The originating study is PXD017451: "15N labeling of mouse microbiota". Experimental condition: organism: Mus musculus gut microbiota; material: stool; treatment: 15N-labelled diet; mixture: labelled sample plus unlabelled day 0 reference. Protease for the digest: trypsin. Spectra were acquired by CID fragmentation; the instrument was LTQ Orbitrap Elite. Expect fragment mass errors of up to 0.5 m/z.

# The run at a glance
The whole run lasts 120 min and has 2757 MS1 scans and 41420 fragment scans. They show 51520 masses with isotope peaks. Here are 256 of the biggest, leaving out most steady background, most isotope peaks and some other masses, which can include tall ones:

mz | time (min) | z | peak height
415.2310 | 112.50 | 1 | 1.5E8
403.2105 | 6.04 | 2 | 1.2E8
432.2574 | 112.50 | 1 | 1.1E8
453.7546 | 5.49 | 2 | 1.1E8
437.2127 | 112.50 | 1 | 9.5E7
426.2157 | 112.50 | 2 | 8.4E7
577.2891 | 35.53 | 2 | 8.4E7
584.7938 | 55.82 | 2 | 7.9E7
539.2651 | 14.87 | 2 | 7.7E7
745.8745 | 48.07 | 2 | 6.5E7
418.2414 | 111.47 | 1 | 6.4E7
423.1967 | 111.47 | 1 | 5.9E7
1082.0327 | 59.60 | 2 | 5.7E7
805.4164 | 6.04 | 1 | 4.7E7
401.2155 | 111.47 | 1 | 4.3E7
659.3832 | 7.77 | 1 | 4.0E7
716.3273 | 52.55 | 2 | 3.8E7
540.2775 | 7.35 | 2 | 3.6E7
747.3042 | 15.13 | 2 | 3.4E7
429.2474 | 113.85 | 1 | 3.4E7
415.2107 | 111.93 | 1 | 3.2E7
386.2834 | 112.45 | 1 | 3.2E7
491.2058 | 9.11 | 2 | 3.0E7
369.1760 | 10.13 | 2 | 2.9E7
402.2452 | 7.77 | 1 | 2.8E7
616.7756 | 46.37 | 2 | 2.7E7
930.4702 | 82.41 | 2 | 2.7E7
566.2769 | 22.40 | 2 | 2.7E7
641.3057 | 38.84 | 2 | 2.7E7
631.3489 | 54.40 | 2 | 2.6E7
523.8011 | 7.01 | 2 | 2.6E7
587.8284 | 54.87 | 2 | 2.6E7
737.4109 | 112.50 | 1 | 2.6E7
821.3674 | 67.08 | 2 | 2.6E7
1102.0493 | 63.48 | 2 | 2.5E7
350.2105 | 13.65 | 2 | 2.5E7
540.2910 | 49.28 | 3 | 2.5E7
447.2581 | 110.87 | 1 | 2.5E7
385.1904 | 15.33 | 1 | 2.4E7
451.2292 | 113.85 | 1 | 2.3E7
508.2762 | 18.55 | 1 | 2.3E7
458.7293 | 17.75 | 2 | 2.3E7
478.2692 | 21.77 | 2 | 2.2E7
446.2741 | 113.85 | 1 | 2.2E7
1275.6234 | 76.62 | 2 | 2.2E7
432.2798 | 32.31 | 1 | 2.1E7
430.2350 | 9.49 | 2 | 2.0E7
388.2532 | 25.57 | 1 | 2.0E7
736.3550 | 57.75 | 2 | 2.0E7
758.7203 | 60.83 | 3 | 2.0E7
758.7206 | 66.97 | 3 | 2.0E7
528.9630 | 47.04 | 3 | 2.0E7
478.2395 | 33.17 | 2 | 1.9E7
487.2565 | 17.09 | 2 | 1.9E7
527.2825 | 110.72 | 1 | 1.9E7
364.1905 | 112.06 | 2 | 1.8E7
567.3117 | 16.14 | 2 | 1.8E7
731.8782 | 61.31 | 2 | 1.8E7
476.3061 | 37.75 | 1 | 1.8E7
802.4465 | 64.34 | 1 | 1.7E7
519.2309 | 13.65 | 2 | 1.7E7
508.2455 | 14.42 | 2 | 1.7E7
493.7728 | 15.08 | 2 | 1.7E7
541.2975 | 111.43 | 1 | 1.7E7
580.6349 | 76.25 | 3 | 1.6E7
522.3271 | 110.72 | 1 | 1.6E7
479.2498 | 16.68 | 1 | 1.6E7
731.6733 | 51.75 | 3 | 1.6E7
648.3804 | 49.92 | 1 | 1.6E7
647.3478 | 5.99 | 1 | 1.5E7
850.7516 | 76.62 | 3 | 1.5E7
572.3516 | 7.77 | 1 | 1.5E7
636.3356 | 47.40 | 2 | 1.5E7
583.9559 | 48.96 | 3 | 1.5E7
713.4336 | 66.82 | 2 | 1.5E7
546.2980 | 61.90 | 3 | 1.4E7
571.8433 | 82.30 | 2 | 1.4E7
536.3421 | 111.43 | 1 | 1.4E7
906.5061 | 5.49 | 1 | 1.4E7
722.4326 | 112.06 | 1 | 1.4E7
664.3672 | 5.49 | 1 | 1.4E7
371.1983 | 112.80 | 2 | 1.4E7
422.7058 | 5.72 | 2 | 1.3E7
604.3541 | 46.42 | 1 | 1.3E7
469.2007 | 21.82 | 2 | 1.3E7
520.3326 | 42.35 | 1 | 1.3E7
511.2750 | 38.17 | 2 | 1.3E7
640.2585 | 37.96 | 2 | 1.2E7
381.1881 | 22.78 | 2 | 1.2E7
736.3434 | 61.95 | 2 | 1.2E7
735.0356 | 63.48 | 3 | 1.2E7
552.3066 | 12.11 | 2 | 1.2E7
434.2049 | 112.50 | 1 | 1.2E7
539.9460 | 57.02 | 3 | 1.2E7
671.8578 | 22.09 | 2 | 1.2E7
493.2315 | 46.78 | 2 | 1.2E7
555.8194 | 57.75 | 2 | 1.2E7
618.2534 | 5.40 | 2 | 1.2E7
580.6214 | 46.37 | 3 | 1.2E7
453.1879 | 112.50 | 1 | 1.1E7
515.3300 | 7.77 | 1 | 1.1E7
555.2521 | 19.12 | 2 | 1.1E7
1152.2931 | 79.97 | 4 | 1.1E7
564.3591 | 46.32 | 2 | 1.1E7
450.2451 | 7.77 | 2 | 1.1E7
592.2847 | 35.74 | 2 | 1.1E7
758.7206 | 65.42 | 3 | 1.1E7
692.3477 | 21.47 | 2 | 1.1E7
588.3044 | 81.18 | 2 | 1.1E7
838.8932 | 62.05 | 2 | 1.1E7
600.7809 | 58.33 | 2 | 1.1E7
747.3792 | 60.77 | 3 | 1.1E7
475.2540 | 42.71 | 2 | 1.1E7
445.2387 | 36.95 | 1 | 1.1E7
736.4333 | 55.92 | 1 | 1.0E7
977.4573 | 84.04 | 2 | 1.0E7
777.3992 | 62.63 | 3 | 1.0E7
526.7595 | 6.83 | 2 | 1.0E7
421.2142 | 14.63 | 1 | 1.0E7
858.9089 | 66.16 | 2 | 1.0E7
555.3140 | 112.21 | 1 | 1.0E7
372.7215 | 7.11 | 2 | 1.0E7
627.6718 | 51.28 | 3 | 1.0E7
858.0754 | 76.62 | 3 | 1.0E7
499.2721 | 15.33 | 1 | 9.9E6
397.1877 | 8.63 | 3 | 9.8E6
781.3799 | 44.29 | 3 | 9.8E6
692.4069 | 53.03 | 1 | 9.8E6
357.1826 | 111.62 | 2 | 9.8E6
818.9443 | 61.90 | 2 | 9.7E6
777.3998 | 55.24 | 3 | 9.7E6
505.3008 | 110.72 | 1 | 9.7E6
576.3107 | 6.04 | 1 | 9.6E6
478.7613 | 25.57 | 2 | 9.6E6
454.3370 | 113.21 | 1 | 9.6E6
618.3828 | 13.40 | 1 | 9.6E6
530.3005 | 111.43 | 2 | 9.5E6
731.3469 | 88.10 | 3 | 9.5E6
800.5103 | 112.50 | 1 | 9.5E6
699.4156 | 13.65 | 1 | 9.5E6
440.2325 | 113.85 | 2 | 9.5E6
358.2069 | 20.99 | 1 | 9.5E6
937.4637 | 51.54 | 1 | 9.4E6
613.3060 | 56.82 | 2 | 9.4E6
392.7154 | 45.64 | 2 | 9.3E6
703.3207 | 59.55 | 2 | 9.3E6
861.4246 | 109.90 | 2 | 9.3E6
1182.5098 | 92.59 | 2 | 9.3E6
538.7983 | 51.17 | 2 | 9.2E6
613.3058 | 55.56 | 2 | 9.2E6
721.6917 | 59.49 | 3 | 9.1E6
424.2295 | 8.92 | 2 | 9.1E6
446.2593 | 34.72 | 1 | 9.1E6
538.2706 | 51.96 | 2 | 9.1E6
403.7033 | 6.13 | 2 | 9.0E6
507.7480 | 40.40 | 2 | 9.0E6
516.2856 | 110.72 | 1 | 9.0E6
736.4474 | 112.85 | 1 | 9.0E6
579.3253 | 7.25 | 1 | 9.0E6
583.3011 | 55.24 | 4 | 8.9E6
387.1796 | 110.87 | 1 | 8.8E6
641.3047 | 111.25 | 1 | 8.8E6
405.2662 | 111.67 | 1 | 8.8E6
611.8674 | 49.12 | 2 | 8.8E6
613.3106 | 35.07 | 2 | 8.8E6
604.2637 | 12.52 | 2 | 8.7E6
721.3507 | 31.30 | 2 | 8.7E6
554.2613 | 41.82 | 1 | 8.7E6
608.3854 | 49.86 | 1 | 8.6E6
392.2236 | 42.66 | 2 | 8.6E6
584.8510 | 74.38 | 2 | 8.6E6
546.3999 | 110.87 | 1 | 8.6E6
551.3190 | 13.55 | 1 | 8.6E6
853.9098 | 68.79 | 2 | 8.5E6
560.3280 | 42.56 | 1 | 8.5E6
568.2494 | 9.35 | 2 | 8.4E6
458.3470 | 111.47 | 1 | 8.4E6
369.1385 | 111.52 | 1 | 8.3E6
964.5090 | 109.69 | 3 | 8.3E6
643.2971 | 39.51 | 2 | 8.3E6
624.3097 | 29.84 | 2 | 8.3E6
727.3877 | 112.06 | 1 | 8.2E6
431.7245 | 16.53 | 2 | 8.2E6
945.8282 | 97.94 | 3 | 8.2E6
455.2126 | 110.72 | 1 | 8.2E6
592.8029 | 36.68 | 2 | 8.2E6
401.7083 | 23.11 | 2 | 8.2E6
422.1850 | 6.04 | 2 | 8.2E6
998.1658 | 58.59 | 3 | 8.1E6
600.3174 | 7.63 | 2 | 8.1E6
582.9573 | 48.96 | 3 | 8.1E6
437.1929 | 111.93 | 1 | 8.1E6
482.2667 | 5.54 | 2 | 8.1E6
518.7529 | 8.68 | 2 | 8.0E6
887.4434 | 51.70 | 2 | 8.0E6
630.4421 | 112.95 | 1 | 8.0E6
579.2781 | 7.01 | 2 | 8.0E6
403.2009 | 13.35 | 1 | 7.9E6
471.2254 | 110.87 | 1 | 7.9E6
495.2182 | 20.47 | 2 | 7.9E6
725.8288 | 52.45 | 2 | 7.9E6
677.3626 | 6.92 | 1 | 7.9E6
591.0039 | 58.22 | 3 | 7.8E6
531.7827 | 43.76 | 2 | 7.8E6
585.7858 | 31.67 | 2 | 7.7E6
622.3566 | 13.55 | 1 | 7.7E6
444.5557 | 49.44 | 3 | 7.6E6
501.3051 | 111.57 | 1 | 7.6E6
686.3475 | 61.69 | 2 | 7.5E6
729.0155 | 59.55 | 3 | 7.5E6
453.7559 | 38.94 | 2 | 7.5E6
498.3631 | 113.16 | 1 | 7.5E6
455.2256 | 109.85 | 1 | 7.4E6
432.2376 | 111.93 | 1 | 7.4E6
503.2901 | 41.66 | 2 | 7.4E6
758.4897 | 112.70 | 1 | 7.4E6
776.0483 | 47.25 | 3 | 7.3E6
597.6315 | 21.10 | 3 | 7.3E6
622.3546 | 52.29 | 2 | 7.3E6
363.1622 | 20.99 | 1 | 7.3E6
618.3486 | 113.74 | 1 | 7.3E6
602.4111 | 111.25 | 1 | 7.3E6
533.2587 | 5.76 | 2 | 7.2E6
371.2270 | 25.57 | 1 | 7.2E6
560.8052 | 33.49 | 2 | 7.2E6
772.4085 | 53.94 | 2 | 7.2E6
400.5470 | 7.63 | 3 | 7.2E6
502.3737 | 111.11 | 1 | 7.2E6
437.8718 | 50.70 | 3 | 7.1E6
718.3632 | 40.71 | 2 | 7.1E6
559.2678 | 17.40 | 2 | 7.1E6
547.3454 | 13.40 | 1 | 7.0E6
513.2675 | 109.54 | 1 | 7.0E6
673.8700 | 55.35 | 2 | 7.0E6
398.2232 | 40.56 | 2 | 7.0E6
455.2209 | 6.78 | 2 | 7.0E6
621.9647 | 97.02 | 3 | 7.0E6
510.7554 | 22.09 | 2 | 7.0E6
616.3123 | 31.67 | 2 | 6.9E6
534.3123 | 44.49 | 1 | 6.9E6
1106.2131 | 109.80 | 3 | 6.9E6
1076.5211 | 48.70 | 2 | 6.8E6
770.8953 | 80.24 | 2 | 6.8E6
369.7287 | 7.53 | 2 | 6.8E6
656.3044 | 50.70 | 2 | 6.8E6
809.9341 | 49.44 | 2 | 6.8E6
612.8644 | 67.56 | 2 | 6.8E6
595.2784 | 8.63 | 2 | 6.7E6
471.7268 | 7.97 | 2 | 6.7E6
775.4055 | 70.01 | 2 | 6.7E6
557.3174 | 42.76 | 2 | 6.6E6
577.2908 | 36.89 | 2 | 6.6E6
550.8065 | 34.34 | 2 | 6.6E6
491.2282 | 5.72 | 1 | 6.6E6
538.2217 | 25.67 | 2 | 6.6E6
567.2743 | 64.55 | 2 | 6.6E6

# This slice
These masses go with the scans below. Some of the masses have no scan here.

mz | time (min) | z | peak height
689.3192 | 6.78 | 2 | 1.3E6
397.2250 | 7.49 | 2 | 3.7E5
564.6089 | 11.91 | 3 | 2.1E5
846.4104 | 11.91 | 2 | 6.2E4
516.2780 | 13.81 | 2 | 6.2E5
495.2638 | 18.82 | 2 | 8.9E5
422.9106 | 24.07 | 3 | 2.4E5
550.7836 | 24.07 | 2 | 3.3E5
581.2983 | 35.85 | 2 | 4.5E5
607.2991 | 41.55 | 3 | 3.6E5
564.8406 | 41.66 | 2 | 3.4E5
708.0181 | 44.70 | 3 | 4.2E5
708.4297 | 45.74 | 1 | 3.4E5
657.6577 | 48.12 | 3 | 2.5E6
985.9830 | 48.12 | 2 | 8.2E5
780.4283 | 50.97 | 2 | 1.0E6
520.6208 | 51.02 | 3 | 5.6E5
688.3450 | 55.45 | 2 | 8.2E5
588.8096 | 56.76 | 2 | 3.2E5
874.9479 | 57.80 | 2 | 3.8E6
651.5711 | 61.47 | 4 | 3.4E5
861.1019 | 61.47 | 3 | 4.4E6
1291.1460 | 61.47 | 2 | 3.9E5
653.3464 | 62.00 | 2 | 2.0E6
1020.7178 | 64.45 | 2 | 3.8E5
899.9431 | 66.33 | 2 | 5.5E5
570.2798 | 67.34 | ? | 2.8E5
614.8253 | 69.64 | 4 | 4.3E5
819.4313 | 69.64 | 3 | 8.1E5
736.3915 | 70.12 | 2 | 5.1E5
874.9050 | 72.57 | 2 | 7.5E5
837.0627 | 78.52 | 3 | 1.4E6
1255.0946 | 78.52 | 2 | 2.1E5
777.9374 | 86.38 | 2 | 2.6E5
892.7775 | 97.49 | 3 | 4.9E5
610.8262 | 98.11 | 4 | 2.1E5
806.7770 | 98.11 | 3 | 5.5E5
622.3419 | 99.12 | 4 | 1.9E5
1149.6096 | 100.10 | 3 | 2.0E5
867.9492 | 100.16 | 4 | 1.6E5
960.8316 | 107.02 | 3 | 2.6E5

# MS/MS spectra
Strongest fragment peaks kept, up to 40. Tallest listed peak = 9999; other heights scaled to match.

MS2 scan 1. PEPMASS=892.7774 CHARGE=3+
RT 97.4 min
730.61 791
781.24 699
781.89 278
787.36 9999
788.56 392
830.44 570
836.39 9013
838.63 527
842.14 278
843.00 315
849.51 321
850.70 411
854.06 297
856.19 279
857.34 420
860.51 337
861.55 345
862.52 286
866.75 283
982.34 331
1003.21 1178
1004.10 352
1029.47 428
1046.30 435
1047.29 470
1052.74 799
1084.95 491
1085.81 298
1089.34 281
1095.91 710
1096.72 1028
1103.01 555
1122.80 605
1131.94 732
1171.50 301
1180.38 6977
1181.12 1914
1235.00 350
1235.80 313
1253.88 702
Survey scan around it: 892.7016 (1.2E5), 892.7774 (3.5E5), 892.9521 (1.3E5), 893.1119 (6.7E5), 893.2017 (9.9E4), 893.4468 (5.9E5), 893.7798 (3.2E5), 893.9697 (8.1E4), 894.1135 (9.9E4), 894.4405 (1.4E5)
Ion assignments: y22^3 or b8 = 787.36; y23^3 = 836.39; y22^2 = 1180.38; y18^2 = 1003.21; y19^2 = 1052.74; y13^2 = 730.61; y21^2 = 1131.94; y23^2 = 1253.88; y15^2 = 838.63
Possible peptides:
- GLFPASVDLTTDLHSMGQFIQDGAR	0.99

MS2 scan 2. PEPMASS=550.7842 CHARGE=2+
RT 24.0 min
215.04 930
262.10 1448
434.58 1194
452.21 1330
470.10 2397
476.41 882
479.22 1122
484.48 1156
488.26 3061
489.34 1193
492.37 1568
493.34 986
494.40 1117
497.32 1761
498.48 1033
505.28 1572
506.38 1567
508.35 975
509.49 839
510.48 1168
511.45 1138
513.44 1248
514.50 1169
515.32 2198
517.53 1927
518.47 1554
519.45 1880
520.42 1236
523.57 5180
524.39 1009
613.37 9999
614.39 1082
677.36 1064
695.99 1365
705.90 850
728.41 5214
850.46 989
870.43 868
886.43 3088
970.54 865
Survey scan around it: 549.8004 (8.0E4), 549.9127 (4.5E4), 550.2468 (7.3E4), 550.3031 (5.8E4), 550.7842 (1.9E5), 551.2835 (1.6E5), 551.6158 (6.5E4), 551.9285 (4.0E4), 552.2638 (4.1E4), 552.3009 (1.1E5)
Ion assignments: y5 = 613.37; y6 = 728.41; y8 = 886.43; b5 = 488.26; b5-18 = 470.10; b5 iso1 = 489.34; y5 iso1 = 614.39; b2 = 215.04
Possible peptides:
- VDGTDPELVR	0.65

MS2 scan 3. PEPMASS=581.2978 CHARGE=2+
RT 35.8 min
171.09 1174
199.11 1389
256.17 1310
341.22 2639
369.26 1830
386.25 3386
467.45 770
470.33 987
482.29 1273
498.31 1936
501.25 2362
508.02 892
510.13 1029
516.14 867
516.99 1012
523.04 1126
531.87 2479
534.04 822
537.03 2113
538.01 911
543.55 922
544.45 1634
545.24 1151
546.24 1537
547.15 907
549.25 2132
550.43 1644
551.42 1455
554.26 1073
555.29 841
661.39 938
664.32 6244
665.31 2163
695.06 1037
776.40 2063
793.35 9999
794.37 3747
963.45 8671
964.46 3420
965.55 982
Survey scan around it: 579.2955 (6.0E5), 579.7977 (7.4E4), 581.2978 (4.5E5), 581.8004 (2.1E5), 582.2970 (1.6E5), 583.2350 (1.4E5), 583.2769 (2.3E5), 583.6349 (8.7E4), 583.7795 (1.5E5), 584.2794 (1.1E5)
Ion assignments: y6 = 793.35; y8 = 963.45; y5 = 664.32; y6 iso1 = 794.37; y8 iso1 = 964.46; y3 = 386.25; a4 = 341.22; y9^2 = 531.87; y4 = 501.25; y5 iso1 = 665.31; b7 = 776.40; b5 = 498.31; b4 = 369.26; b2 = 199.11; b3 = 256.17; y8^2 = 482.29; a2 = 171.09; a5 = 470.33; b6 = 661.39
Possible peptides:
- VVGIEYDPNR	0.99

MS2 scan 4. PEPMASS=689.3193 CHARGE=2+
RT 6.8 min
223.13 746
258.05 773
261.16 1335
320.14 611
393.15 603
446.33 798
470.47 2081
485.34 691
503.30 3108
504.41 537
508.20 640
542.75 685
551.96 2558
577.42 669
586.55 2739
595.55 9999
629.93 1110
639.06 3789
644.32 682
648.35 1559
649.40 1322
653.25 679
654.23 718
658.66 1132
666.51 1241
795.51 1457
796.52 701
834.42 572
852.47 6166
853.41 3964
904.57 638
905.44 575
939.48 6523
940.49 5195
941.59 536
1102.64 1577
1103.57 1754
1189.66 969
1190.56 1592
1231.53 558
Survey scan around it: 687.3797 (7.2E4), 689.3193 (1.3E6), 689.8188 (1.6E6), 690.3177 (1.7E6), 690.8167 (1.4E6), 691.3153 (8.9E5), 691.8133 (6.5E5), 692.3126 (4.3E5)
Ion assignments: y12^2 = 595.55; y10 = 939.48; y9 = 852.47; y9 iso1 = 853.41; y13^2 = 639.06; y6 = 503.30; y12-18^2 = 586.55; y11^2 = 551.96; y10^2 = 470.47; y11 = 1102.64; y7-18 = 648.35; y8 = 795.51; y3 = 261.16; y7 = 666.51; y13-18^2 = 629.93; y12 = 1189.66; y5 = 446.33; b3-18 = 258.05; y8 iso1 = 796.52; y6-18 = 485.34; b5-18 = 508.20; y9-18 = 834.42; b13 = 1231.53; y6 iso1 = 504.41
Possible peptides:
- TSSYSGEYGGKGGK	0.99

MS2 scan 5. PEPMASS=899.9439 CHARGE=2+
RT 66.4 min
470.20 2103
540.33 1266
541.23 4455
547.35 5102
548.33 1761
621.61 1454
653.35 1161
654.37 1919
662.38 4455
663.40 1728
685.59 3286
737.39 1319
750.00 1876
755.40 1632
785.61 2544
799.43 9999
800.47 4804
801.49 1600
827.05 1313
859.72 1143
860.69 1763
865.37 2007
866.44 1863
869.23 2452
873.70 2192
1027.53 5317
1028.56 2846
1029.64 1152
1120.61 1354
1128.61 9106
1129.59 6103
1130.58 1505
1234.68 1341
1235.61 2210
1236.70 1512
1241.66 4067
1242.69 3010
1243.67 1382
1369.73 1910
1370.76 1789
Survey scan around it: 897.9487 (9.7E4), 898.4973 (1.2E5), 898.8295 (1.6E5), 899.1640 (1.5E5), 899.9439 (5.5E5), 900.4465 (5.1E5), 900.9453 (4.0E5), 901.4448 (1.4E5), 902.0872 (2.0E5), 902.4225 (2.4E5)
Ion assignments: y6 = 799.43; y9 = 1128.61; y9 iso1 = 1129.59; y8 = 1027.53; y4 = 547.35; y6 iso1 = 800.47; b6-17 = 541.23; y5 = 662.38; y10 = 1241.66; y12^2 = 685.59; y10 iso1 = 1242.69; y8 iso1 = 1028.56; y14^2 = 785.61; b12-17 = 1235.61; b5-17 = 470.20; b7-17 = 654.37; y12 = 1369.73; y13^2 = 750.00; y12 iso1 = 1370.76; y4 iso1 = 548.33; y5 iso1 = 663.40; b8-17 = 755.40; b12-17 iso1 = 1236.70; y10^2 = 621.61; b11-17 = 1120.61; b12-18 = 1234.68; y15-18^2 = 827.05; b6-18 = 540.33; b7-18 = 653.35
Possible peptides:
- QTAEGALTEVHDMLQR	0.99

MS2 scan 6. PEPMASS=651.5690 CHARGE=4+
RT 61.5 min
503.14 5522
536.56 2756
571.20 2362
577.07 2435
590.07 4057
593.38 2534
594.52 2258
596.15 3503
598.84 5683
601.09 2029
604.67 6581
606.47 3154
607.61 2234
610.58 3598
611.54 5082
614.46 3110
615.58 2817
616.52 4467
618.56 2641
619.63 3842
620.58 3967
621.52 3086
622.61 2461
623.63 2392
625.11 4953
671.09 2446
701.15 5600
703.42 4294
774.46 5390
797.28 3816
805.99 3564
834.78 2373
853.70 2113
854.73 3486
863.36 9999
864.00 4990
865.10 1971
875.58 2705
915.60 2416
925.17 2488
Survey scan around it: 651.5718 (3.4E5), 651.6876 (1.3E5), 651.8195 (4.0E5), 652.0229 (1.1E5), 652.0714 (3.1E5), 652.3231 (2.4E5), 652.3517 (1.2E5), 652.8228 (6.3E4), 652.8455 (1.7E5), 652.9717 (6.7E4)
Ion assignments: y4 or b4 = 503.14; y7 = 774.46; b5 = 616.52; y6 = 703.42; y11^2 = 610.58; y8 = 875.58; b16^2 = 915.60
Possible peptides:
- LEHTINNLDNVVENTTAAESQIR plus a sodium ion in place of a proton (+21.982 Da), site not determined	0.40

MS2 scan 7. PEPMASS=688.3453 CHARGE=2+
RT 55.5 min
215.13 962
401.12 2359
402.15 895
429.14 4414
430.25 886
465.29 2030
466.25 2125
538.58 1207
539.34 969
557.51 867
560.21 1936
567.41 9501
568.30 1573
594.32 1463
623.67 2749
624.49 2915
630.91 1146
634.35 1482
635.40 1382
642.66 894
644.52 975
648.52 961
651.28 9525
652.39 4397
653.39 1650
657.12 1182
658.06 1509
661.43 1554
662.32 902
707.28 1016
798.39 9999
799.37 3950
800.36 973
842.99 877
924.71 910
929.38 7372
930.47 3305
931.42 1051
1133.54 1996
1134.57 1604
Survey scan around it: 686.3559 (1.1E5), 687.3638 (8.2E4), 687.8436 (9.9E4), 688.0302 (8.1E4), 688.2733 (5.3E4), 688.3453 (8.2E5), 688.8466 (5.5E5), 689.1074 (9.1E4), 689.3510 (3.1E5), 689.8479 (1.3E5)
Ion assignments: y6 = 798.39; y5 = 651.28; y9^2 = 567.41; y7 = 929.38; b4-18 = 429.14; y5 iso1 = 652.39; y6 iso1 = 799.37; y7 iso1 = 930.47; y3 = 466.25; y7^2 = 465.29; y9 = 1133.54; b5-18 = 560.21; y9 iso1 = 1134.57; y5-17 = 634.35; y4 = 594.32; b6-18 = 707.28; a2 = 215.13; b4-18 iso1 = 430.25
Possible peptides:
- EIGFMFGQYKR	0.99

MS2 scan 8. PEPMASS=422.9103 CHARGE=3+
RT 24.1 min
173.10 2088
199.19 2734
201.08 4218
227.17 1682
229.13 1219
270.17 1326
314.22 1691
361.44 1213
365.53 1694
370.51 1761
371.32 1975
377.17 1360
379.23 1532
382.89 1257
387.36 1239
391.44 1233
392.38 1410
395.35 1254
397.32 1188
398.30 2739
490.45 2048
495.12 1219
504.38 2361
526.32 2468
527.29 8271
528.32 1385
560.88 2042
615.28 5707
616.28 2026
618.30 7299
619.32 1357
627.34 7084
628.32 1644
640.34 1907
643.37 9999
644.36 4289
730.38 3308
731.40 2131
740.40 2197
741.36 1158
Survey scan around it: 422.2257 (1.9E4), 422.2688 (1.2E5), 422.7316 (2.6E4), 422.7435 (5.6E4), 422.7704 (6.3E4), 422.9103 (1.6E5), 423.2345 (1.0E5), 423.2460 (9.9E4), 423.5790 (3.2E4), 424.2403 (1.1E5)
Ion assignments: b4 = 527.29; y5 = 627.34; b3 = 398.30; y3^2 = 199.19; y4 = 526.32; b8^2 = 504.38; y6 = 740.40; b9^2 = 560.88; b5 = 640.34; y5^2 = 314.22; y5 iso1 = 628.32; y3-18 = 379.23; b4 iso1 = 528.32; b2 = 270.17; y3 = 397.32
Possible peptides:
- RIQELTEHLK	0.99

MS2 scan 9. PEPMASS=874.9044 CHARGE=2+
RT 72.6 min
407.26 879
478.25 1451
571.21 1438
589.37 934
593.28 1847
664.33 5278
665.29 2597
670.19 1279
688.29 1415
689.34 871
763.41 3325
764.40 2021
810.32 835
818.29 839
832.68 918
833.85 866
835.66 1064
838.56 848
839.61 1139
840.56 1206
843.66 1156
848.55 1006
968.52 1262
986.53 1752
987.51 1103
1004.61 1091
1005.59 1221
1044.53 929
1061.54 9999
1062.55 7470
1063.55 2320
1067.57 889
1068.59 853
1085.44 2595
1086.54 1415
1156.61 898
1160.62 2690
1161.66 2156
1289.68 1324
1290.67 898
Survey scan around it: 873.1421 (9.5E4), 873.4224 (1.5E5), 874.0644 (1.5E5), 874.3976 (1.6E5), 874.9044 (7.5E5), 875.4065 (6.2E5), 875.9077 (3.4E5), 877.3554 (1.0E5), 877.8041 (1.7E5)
Ion assignments: y10 = 1061.54; y10 iso1 = 1062.55; y6 = 664.33; y7 = 763.41; y11 = 1160.62; y6 iso1 = 665.29; b11 = 1085.44; y11 iso1 = 1161.66; y7 iso1 = 764.40; y5 = 593.28; b10 or y9-18 = 986.53; y4 = 478.25; b6-18 = 571.21; b7 = 688.29; b11 iso1 = 1086.54; y12 = 1289.68; b7-18 = 670.19; b10-18 = 968.52; y9 = 1004.61; b6 = 589.37; y10-17 = 1044.53; b12 = 1156.61; y12 iso1 = 1290.67; b11-18 = 1067.57; y3 = 407.26
Possible peptides:
- SAGDEEVGQLVADAMEK	0.99

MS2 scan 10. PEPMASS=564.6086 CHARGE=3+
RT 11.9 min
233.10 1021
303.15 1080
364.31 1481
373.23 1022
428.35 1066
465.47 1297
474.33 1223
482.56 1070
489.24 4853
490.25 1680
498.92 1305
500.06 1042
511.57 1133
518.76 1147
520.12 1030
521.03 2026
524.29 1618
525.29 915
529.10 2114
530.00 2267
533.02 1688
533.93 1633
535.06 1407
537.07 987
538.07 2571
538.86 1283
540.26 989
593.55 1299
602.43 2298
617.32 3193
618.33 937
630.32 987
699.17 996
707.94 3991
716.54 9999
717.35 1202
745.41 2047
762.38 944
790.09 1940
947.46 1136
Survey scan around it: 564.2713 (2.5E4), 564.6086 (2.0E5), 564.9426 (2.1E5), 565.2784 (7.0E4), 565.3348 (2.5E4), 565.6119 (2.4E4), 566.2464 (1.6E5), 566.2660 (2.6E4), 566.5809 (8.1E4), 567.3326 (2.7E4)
Ion assignments: y12^2 = 716.54; y4 = 489.24; y5 = 617.32; b10^2 = 602.43; y6 = 745.41; y13^2 = 790.09; y4 iso1 = 490.25; b8^2 = 474.33; b8 = 947.46; y2 = 303.15; a2 = 233.10; b6 = 762.38; y5 iso1 = 618.33
Possible peptides:
- LFSREEGQQQGEQR	0.99

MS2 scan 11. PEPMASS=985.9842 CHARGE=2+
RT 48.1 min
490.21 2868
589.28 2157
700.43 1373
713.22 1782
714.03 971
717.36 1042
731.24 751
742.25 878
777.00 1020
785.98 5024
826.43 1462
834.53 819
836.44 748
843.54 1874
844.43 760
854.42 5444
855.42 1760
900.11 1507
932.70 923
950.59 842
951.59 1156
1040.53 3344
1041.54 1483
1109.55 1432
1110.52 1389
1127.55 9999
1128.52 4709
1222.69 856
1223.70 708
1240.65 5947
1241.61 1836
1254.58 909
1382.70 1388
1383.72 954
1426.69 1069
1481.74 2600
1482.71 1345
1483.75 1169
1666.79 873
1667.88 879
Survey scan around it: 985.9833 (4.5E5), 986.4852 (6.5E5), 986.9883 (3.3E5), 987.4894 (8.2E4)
Ion assignments: y11 = 1127.55; y12 = 1240.65; y8 = 854.42; y15^2 = 785.98; y11 iso1 = 1128.52; y10 = 1040.53; y5 = 490.21; b14 = 1481.74; y6 = 589.28; y16^2 = 843.54; y12 iso1 = 1241.61; y8 iso1 = 855.42; y17^2 = 900.11; y10 iso1 = 1041.54; b8-18 = 826.43; y11-18 = 1109.55; b13 = 1382.70; y7-17 = 700.43; b14 iso1 = 1482.71; y14 = 1483.75; y13 = 1426.69; y7 = 717.36; y15-18^2 = 777.00; b13 iso1 = 1383.72; b12 = 1254.58; b16 iso1 = 1667.88; b16 = 1666.79; y12-18 = 1222.69; y18^2 = 950.59; b8 = 844.43; b7 = 731.24; y8-18 = 836.44
Possible peptides:
- ATIDSGWLSADHQVGQTGK	0.99

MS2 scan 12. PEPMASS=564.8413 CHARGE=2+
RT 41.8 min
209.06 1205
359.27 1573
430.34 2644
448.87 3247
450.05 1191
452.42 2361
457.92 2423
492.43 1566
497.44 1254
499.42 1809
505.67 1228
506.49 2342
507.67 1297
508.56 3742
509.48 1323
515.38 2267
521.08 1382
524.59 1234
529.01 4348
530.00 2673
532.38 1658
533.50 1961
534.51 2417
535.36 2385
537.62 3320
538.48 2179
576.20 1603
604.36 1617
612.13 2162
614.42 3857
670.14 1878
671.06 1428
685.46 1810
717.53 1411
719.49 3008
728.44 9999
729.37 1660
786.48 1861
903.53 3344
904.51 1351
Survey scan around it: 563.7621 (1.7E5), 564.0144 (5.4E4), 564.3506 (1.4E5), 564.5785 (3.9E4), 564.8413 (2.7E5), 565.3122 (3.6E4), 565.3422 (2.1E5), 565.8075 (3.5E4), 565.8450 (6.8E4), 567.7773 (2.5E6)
Ion assignments: y6 = 614.42; y10^2 = 508.56; y4 = 430.34; y9^2 = 457.92; b5 = 515.38; y8 = 786.48; y7 = 685.46; y3 = 359.27
Possible peptides:
- ITQTAALAAIR	0.99

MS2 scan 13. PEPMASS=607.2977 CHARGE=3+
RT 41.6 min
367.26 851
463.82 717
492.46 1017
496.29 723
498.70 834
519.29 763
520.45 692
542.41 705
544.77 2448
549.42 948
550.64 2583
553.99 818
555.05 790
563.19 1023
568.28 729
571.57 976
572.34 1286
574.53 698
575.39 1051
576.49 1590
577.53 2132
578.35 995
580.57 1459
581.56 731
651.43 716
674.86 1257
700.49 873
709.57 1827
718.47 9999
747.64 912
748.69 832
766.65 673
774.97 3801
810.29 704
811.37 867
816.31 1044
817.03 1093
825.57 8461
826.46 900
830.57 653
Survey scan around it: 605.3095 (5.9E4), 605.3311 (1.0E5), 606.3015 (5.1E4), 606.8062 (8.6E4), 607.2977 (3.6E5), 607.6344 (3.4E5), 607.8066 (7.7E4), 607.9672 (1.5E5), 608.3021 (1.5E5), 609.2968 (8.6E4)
Ion assignments: y12^2 = 718.47; y14^2 = 825.57; y13^2 = 774.97; y11^2 = 674.86; y6 = 811.37; b4-18 = 367.26; y4 = 519.29; b10-18^2 = 496.29; b12^2 = 651.43
Possible peptides:
- GITISTAHVEYQ[Deamidated]TENR	0.75
- GITISTAHVEYQTEN[Deamidated]R	0.15
These differ only in where the modification sits.

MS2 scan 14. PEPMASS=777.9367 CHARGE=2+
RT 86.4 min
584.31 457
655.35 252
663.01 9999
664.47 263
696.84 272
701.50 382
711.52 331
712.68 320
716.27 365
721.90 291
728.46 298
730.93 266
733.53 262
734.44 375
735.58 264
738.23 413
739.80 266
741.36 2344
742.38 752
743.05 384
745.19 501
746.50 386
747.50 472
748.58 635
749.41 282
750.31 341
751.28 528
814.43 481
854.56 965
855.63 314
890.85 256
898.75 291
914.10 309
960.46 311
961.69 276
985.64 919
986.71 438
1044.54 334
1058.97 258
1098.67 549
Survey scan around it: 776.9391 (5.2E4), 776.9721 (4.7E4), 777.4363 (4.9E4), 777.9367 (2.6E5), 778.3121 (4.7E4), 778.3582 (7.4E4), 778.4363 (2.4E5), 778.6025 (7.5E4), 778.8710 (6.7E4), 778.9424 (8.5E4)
Ion assignments: y12^2 = 663.01; y7 = 741.36; y8 = 854.56; y9 = 985.64; y7 iso1 = 742.38; y10 = 1098.67; b7 = 814.43; y9 iso1 = 986.71; b6 = 701.50; y8 iso1 = 855.63
Possible peptides:
- MVPEIMIPLVGEVK	0.90

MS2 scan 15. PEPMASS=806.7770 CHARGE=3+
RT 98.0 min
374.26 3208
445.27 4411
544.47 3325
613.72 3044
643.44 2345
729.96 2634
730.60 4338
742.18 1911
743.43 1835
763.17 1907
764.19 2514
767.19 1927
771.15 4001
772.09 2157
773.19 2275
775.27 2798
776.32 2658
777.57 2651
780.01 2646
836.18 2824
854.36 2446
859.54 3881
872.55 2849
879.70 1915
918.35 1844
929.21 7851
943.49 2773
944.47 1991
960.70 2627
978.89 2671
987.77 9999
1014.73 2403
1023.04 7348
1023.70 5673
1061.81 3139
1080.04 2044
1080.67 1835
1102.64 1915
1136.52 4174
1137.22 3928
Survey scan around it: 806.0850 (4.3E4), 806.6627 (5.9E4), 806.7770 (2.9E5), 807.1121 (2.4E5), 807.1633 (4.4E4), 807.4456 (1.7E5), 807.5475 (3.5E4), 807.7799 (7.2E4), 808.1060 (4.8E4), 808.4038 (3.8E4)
Ion assignments: b20^2 = 987.77; b19-18^2 = 929.21; b21^2 = 1023.04; y4 = 445.27; y7 = 730.60; b23^2 = 1136.52; y8 = 859.54; y5 = 544.47; y3 = 374.26; y10 = 1061.81; b9 = 872.55; b17-18^2 = 836.18; b10 = 943.49; b20-18^2 = 978.89; y9 = 960.70; y6 = 643.44; b22^2 = 1080.04; b10 iso1 = 944.47; b18-18^2 = 879.70
Possible peptides:
- SALQNATSVASTLLTTESVVANIK	0.90

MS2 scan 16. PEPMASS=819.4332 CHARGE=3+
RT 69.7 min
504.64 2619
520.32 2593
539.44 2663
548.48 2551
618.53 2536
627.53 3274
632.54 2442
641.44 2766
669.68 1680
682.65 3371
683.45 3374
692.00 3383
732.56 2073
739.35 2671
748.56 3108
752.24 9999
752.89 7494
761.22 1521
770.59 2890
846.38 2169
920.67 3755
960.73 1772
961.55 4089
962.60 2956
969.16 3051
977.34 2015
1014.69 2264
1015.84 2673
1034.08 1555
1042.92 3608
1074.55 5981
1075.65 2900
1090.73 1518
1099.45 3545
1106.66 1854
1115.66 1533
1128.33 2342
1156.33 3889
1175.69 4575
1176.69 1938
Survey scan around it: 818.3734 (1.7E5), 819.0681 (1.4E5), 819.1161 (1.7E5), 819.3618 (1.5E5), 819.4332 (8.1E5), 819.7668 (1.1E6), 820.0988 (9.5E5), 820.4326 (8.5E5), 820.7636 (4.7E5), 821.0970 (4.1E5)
Ion assignments: y9 = 1074.55; y10 = 1175.69; y8 = 961.55; y15^2 or b15^2 = 920.67; b17^2 = 1042.92; b18^2 = 1099.45; b11^2 = 692.00; b12^2 = 748.56; y16^2 = 969.16; y8 iso1 = 962.60; y9 iso1 = 1075.65; b10^2 = 641.44; b4 = 520.32; b9^2 = 548.48; b10-18^2 = 632.54; y7 = 846.38; y6 = 732.56; b16^2 = 977.34; y10 iso1 = 1176.69; y18-18^2 = 1106.66; y18^2 = 1115.66
Possible peptides:
- IIRHPNYNSWTLDNDIMLIK	0.99

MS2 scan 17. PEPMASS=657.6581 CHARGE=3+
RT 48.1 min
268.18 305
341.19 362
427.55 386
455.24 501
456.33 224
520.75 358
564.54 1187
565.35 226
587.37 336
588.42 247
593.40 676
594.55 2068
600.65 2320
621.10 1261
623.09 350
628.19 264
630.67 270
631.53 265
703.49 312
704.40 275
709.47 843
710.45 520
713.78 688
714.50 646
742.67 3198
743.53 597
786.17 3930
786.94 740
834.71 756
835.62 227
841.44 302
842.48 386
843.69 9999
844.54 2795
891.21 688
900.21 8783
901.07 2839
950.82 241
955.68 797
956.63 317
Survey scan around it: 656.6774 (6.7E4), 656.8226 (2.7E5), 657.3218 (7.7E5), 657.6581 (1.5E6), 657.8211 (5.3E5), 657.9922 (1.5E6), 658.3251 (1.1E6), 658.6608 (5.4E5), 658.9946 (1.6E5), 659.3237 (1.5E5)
Same neutral mass as scan 11, at another charge and at about the same time. Shared peaks include scan 11's y15^2, y16^2 and y17^2.
Ion assignments: y16^2 = 843.69; y17^2 = 900.21; y15^2 = 786.17; y14^2 = 742.67; y17^3 = 600.65; y17-18^3 = 594.55; y12^2 = 621.10; y11^2 = 564.54; y13^2 = 713.78; y10^2 = 520.75; b3-18 = 268.18
Possible peptides:
- ATIDSGWLSADHQVGQTGK	0.99

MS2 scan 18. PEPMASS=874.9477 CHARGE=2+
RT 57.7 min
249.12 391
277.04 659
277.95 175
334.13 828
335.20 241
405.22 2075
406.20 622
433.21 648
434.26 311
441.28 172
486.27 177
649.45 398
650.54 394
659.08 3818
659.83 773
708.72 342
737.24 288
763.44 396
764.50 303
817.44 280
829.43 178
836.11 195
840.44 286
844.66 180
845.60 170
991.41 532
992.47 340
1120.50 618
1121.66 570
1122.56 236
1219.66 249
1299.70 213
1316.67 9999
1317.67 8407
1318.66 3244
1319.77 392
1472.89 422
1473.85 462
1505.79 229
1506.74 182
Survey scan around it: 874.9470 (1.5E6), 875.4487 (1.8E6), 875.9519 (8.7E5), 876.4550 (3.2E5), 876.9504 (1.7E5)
Ion assignments: y11 = 1316.67; y11 iso1 = 1317.67; y11^2 = 659.08; a4 = 405.22; b3 = 334.13; b2 = 277.04; b4 = 433.21; y9 = 1120.50; y8 = 991.41; y13 iso1 = 1473.85; y13 = 1472.89; y5 = 649.45; y6 = 763.44; a2 = 249.12; y8 iso1 = 992.47; y10 = 1219.66; b13 = 1505.79; y11-17 = 1299.70; b13 iso1 = 1506.74; y4 = 486.27
Possible peptides:
- YIGVPVEDLNYNQPK	0.99

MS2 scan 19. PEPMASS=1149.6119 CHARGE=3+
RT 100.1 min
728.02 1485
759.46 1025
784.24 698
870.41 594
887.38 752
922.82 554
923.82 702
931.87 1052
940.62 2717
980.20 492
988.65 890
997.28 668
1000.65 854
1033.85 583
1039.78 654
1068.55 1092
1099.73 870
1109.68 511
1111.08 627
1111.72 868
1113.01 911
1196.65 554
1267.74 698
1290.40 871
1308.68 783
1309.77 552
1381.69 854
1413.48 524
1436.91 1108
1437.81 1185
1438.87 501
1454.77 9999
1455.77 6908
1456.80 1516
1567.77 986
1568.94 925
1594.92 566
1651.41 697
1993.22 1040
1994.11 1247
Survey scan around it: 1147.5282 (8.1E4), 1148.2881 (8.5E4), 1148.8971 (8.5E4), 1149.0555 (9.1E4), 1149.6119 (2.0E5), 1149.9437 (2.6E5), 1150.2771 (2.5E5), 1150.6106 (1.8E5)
Ion assignments: y12 = 1454.77; y12 iso1 = 1455.77; b19^2 = 940.62; y12^2 = 728.02; b20 iso1 = 1994.11; y12-17 = 1437.81; y12-18 = 1436.91; b10 = 1068.55; b19-18^2 or b19-17^2 = 931.87; b20 = 1993.22; y6 = 759.46; y13 = 1567.77; y13 iso1 = 1568.94; y9 = 1099.73; a11 = 1111.72; y8 = 1000.65; b14 = 1381.69; y7 = 887.38; b13 = 1267.74; b20^2 = 997.28; y29^3 = 1039.78; y7-17 = 870.41; b12 = 1196.65; b27^2 = 1413.48; y12-17 iso1 = 1438.87
Possible peptides:
- TNDRPSIGNLAGANSLLNALPEEVIQHTFNLK	0.90

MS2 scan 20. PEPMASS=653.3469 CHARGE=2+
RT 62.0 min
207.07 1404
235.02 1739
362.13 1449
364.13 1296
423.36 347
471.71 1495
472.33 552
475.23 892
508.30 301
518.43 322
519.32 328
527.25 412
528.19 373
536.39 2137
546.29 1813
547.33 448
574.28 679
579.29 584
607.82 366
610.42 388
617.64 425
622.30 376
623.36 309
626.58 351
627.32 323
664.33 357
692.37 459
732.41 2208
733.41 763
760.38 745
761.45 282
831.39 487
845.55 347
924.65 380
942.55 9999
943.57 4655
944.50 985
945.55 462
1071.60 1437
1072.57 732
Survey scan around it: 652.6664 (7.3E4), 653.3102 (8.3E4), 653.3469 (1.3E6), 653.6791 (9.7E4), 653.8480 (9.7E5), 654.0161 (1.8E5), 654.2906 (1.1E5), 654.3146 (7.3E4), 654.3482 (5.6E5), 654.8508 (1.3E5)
Ion assignments: y9 = 942.55; y9 iso1 = 943.57; y7 = 732.41; y10^2 = 536.39; y6 or a5 = 546.29; b2 = 235.02; y9^2 = 471.71; y4 = 362.13; y10 = 1071.60; a2 = 207.07; b3 = 364.13; b8 = 944.50; y5 = 475.23; y7 iso1 = 733.41; b6 = 760.38; y10 iso1 = 1072.57; b5 = 574.28; b7 = 831.39; b8 iso1 = 945.55; y9-18 = 924.65; y8^2 = 423.36; y8 = 845.55; b6 iso1 = 761.45
Possible peptides:
- AYEPLWAIGTGK	0.50
- AYEPIWAIGTGK	0.50
I/L variants: identical fragment masses.

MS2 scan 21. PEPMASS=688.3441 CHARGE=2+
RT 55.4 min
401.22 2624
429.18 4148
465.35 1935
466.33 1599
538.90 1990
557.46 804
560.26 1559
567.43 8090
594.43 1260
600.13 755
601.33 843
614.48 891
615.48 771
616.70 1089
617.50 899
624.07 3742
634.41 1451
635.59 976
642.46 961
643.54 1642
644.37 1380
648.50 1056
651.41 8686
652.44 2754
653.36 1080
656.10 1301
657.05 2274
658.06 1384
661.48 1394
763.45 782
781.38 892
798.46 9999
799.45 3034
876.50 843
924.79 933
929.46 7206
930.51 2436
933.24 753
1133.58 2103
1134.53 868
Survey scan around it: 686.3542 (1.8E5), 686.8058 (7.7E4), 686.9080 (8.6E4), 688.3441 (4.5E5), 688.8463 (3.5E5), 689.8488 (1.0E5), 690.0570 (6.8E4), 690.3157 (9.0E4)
The same precursor as scan 7 and at about the same time. Shared peaks include scan 7's y3, y4, y5, y6, y7, y7^2, y9 and y9^2.
Ion assignments: y6 = 798.46; y5 = 651.41; y9^2 = 567.43; y7 = 929.46; b4-18 = 429.18; y10^2 = 624.07; y6 iso1 = 799.45; y5 iso1 = 652.44; y7 iso1 = 930.51; y9 = 1133.58; y8^2 = 538.90; y7^2 = 465.35; y3 = 466.33; b5-18 = 560.26; y5-17 = 634.41; y4 = 594.43; y9 iso1 = 1134.53; b10^2 = 601.33
Possible peptides:
- EIGFMFGQYKR	0.99

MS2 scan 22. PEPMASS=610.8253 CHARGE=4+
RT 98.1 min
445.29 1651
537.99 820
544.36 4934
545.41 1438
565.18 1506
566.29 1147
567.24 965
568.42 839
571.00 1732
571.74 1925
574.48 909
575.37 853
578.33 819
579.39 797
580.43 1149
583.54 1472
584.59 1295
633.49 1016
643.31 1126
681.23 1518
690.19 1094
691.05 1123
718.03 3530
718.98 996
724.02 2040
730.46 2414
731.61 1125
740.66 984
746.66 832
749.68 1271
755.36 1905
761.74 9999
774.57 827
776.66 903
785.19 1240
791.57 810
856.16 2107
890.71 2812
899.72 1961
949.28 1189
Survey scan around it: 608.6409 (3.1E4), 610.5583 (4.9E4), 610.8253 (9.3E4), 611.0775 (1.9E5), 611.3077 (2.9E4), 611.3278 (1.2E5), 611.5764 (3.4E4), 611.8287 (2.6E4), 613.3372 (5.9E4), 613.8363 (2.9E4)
Ion assignments: y5 = 544.36; y7 = 730.46; b17^2 = 856.16; b18^2 = 899.72; b8-18 = 755.36; y4 = 445.29; y5 iso1 = 545.41; y14^2 = 749.68; y15^2 = 785.19; b19^2 = 949.28; y6 = 643.31; y7 iso1 = 731.61
Possible peptides:
- SALQNATSVASTLLTTESVVANIK plus a sodium ion in place of a proton (+21.982 Da), site not determined	0.40

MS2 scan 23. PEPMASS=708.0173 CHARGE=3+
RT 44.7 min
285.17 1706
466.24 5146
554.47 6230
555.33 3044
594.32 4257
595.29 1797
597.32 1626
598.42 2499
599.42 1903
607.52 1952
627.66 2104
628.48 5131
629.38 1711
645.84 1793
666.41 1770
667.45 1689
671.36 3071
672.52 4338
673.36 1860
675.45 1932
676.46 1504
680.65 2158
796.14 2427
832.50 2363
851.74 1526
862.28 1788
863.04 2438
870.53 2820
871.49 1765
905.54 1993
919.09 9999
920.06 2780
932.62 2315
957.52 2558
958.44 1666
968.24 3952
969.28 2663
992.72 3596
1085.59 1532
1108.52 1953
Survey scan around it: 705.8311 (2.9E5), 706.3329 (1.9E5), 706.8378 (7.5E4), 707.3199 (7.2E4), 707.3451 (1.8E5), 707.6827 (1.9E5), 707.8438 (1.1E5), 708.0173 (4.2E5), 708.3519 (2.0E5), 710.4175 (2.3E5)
Ion assignments: y16^2 = 919.09; y17^2 = 992.72; y5-18 = 598.42; y7 = 832.50; y15^2 = 862.28; b6-18 = 666.41; b2 = 285.17; b5 = 597.32
Possible peptides:
- HFLAQSFNTNEDTAEKLR as its M+1 isotope	0.65

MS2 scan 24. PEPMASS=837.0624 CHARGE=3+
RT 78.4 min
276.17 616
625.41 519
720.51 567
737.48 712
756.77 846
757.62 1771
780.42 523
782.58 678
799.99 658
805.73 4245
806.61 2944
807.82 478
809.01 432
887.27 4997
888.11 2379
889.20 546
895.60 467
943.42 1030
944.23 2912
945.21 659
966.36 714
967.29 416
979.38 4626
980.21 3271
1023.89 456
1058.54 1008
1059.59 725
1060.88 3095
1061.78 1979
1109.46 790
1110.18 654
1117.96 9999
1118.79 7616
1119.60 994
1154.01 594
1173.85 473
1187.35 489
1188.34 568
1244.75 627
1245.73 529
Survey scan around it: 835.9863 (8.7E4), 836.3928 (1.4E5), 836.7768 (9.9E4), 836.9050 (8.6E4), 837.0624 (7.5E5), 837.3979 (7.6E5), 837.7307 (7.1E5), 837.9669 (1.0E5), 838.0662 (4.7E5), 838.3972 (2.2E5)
Ion assignments: y19^2 = 1117.96; y15^2 = 887.27; y17^2 = 979.38; y14^2 = 805.73; y18^2 = 1060.88; y16^2 = 943.42; y9 = 1058.54; y13^2 = 756.77; y9 iso1 = 1059.59; b6 = 737.48; y11 = 1244.75; b2 = 276.17; b6-17 = 720.51; y11 iso1 = 1245.73; y7 = 780.42; y8 = 895.60
Possible peptides:
- FQNYALYPHMSVYDNMAFGLK	0.99

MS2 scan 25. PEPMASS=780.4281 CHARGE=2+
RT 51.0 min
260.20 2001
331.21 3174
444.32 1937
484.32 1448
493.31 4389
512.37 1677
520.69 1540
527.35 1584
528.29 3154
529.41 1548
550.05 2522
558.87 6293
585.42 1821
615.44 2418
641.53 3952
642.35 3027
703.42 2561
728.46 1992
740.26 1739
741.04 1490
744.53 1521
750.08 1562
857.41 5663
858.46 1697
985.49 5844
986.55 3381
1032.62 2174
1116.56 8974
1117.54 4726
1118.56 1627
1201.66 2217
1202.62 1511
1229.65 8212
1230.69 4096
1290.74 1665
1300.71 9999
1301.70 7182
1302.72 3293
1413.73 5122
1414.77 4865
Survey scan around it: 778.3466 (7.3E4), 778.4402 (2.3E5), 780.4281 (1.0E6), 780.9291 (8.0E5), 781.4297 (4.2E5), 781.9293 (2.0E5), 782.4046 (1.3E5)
Ion assignments: b11 = 1300.71; b9 = 1116.56; b10 = 1229.65; b11 iso1 = 1301.70; b9^2 = 558.87; b8 = 985.49; b7 = 857.41; b12 = 1413.73; b12 iso1 = 1414.77; b9 iso1 = 1117.54; b8^2 = 493.31; b10 iso1 = 1230.69; b5 = 641.53; b8 iso1 = 986.55; y3 = 331.21; b4 = 528.29; y6 = 703.42; b10^2 = 615.44; a10 = 1201.66; y9 = 1032.62; y2 = 260.20; b6 = 728.46; y4 = 444.32; b7 iso1 = 858.46; y11 = 1290.74
Possible peptides:
- LREELSEQMLALK	0.99

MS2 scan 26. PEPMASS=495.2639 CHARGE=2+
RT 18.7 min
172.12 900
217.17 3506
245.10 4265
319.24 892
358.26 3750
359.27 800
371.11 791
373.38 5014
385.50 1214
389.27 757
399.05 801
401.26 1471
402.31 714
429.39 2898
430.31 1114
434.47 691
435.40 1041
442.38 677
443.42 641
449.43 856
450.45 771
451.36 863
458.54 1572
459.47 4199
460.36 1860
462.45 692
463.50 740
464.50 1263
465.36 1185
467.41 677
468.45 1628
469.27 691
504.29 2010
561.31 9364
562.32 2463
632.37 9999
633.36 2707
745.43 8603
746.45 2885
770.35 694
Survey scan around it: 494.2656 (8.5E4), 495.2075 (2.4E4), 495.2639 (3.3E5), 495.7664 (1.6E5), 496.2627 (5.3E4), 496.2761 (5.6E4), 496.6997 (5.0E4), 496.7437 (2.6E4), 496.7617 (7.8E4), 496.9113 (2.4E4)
Ion assignments: y7 = 632.37; y6 = 561.31; y8 = 745.43; y8^2 = 373.38; b2 = 245.10; b3 = 358.26; a2 = 217.17; b4 = 429.39; y8 iso1 = 746.45; y7 iso1 = 633.36; y6 iso1 = 562.32; y5 = 504.29; a4 = 401.26; b4 iso1 = 430.31; y3 = 319.24; b3 iso1 = 359.27
Possible peptides:
- MLLAGGQGSR	0.99

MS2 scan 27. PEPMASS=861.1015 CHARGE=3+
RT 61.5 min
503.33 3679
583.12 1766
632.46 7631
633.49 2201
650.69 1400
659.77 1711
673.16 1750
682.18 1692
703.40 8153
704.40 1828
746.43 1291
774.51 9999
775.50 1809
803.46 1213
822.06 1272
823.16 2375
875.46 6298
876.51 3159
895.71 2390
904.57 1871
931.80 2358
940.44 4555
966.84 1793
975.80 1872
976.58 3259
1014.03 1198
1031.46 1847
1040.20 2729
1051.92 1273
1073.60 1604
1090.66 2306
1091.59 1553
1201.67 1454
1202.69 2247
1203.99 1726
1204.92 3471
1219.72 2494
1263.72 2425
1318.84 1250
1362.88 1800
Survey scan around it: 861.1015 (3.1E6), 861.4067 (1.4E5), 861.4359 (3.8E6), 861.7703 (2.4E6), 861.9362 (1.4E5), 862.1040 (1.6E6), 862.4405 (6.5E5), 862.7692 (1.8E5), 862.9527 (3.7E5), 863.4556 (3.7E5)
Ion assignments: y7 = 774.51; y6 = 703.40; y5 = 632.46; y8 = 875.46; b17^2 = 940.44; y4 = 503.33; y9 = 976.58; y8 iso1 = 876.51; b19^2 = 1040.20; y11 = 1219.72; b11 = 1263.72; b16-18^2 = 895.71; y10 = 1090.66; y11-17 = 1202.69; y5 iso1 = 633.49; b18^2 = 975.80; b16^2 = 904.57; y6 iso1 = 704.40; y7 iso1 = 775.50; b12 = 1362.88; b10^2 = 583.12; b12-18^2 = 673.16; y12^2 = 659.77; b12^2 = 682.18; y10-17 = 1073.60; y10 iso1 = 1091.59; y11-18 = 1201.67; b13^2 = 746.43; y12 = 1318.84; b14^2 = 803.46
Possible peptides:
- LEHTINNLDNVVENTTAAESQIR	0.99

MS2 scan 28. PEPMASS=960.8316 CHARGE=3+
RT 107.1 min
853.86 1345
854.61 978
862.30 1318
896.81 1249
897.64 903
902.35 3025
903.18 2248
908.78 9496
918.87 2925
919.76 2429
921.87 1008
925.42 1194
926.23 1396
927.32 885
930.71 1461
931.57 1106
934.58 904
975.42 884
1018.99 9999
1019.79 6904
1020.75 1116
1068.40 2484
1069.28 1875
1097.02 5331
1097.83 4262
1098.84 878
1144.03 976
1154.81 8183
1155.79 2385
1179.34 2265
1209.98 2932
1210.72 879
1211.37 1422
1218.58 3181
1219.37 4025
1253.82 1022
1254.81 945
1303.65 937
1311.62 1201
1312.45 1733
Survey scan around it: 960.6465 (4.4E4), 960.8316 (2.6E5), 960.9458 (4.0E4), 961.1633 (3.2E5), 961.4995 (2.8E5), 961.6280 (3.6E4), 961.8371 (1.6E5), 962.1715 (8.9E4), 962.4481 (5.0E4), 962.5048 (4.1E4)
Ion assignments: y16^2 = 902.35; y17^2 = 930.71; y24^2 = 1253.82
Possible peptides:
- FLLSESGTGKGAAM[Oxidation]VTAVAYRLAEQHR as its M+1 isotope	0.40
- QLAHFPIKRLVC[Carbamidomethyl]FDSAETPMHNLR	0.10
- FLLSESGTGKGAAM[Oxidation]VTAVAYRLAEQ[Deamidated]HR	0.05

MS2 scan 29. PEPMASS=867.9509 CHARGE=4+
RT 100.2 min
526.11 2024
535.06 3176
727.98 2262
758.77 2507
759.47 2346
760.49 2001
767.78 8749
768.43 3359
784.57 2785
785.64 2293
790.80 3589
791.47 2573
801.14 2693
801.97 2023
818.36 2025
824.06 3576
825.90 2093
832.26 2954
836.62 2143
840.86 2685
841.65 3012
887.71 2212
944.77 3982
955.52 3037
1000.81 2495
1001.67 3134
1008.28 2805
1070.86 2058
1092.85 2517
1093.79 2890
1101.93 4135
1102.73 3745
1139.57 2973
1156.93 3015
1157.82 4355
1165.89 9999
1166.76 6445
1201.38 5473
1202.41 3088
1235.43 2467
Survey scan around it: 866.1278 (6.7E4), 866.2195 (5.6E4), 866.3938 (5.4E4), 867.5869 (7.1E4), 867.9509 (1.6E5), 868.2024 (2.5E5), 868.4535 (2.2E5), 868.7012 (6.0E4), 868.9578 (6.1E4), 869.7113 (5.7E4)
Ion assignments: none
Possible peptides: no reliable match

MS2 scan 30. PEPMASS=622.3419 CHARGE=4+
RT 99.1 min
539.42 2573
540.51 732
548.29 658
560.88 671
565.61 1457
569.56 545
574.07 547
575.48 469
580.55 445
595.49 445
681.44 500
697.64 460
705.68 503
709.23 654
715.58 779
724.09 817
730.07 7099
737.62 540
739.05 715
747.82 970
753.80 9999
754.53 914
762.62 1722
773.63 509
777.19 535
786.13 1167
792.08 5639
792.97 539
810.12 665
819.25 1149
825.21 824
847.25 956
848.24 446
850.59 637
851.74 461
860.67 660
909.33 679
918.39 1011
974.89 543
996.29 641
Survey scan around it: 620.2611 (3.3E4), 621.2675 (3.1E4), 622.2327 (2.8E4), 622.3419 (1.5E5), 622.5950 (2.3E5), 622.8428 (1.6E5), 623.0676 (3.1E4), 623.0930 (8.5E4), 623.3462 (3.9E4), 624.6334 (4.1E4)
Ion assignments: y20^3 or y7 = 753.80; y19^3 = 730.07; y21^3 = 792.08; y5 = 539.42; b14^2 = 819.25; b16^2 = 918.39; y14^2 = 847.25; y5 iso1 = 540.51; y17^2 = 996.29; y8 = 850.59; y13^2 = 773.63; b7 = 681.44
Possible peptides:
- IDAPVNAIFWIMKDPTIPPVVK, carrying a sodium ion in place of a proton (+21.982 Da) at an undetermined site	0.90

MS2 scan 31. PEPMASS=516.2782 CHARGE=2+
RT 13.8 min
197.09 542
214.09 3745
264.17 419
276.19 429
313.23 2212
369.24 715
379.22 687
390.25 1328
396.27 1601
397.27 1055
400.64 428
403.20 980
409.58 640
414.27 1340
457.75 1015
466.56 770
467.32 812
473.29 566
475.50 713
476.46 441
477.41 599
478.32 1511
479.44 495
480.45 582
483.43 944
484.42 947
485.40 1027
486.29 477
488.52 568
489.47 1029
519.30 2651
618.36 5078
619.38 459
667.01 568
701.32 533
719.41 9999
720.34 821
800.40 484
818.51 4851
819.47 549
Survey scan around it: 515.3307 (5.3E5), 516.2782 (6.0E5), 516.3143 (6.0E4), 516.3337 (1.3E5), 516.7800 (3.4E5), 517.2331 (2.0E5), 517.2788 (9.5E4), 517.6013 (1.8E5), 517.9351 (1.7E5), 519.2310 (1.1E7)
Ion assignments: y6 = 719.41; y5 = 618.36; y7 = 818.51; b2 = 214.09; y4 = 519.30; b3 = 313.23; b4-18 = 396.27; b4 = 414.27; y3 = 390.25; y8-18^2 = 457.75; y6 iso1 = 720.34; y7 iso1 = 819.47; b2-17 = 197.09; y6-18 = 701.32; y7-18 = 800.40; y5 iso1 = 619.38; y2 = 276.19
Possible peptides:
- VNVTVENTR	0.99

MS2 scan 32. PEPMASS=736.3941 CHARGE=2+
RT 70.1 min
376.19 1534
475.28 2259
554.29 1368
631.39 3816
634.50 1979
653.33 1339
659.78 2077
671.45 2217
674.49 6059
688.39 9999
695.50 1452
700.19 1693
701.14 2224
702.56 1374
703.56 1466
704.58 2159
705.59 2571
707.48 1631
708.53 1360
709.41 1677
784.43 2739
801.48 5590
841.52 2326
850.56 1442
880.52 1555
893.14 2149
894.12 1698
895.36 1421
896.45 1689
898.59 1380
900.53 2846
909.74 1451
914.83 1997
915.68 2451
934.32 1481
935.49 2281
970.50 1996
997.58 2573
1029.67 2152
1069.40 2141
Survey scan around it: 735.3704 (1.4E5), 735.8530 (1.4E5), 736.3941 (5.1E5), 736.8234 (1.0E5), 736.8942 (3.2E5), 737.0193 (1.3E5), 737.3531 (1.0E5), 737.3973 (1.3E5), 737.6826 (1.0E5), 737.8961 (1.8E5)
Ion assignments: y8 = 688.39; y9 = 801.48; y7 = 631.39; y10 = 900.53; b7 = 784.43; b10 = 997.58; b8 = 841.52; y5 = 475.28; b6 = 671.45; y11 = 1029.67; b9-18 = 880.52; y4 = 376.19; b9 = 898.59; b5-18 = 554.29; b6-18 = 653.33
Possible peptides:
- EELAEVLGGVVGGSR	0.99

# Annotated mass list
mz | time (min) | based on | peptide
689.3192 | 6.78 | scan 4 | TSSYSGEYGGKGGK
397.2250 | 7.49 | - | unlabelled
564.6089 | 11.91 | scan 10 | LFSREEGQQQGEQR
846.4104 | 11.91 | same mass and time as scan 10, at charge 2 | LFSREEGQQQGEQR
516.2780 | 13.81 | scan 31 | VNVTVENTR
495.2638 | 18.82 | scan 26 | MLLAGGQGSR
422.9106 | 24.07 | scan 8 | RIQELTEHLK
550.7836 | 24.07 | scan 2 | VDGTDPELVR (uncertain)
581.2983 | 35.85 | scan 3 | VVGIEYDPNR
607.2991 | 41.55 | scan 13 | GITISTAHVEYQ[Deamidated]TENR (site uncertain)
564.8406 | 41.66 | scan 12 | ITQTAALAAIR
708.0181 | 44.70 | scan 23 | HFLAQSFNTNEDTAEKLR as its M+1 isotope (uncertain)
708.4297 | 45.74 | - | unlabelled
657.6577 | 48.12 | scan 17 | ATIDSGWLSADHQVGQTGK
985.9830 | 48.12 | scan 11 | ATIDSGWLSADHQVGQTGK
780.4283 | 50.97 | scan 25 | LREELSEQMLALK
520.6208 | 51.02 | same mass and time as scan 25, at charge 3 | LREELSEQMLALK
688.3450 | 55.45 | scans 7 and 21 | EIGFMFGQYKR
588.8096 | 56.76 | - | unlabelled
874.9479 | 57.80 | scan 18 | YIGVPVEDLNYNQPK
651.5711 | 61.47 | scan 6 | LEHTINNLDNVVENTTAAESQIR plus a sodium ion in place of a proton (+21.982 Da), site not determined (only a guess)
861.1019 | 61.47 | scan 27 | LEHTINNLDNVVENTTAAESQIR
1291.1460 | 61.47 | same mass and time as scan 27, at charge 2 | LEHTINNLDNVVENTTAAESQIR
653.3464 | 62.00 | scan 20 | AYEPLWAIGTGK (I or L uncertain)
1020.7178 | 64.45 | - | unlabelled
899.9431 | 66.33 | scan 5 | QTAEGALTEVHDMLQR
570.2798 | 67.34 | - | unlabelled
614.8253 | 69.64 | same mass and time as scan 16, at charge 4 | IIRHPNYNSWTLDNDIMLIK
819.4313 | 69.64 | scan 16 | IIRHPNYNSWTLDNDIMLIK
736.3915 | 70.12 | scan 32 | EELAEVLGGVVGGSR
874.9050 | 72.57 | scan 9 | SAGDEEVGQLVADAMEK
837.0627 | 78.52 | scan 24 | FQNYALYPHMSVYDNMAFGLK
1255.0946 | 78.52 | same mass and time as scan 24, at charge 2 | FQNYALYPHMSVYDNMAFGLK
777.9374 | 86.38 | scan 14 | MVPEIMIPLVGEVK
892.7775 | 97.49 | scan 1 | GLFPASVDLTTDLHSMGQFIQDGAR
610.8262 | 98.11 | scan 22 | SALQNATSVASTLLTTESVVANIK + a sodium ion in place of a proton (+21.982 Da) (site open) (only a guess)
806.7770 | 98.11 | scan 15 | SALQNATSVASTLLTTESVVANIK
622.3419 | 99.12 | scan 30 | IDAPVNAIFWIMKDPTIPPVVK, carrying a sodium ion in place of a proton (+21.982 Da) at an undetermined site
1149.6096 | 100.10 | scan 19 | TNDRPSIGNLAGANSLLNALPEEVIQHTFNLK
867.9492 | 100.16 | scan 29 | unlabelled
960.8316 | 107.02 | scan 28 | FLLSESGTGKGAAM[Oxidation]VTAVAYRLAEQHR as its M+1 isotope (only a guess)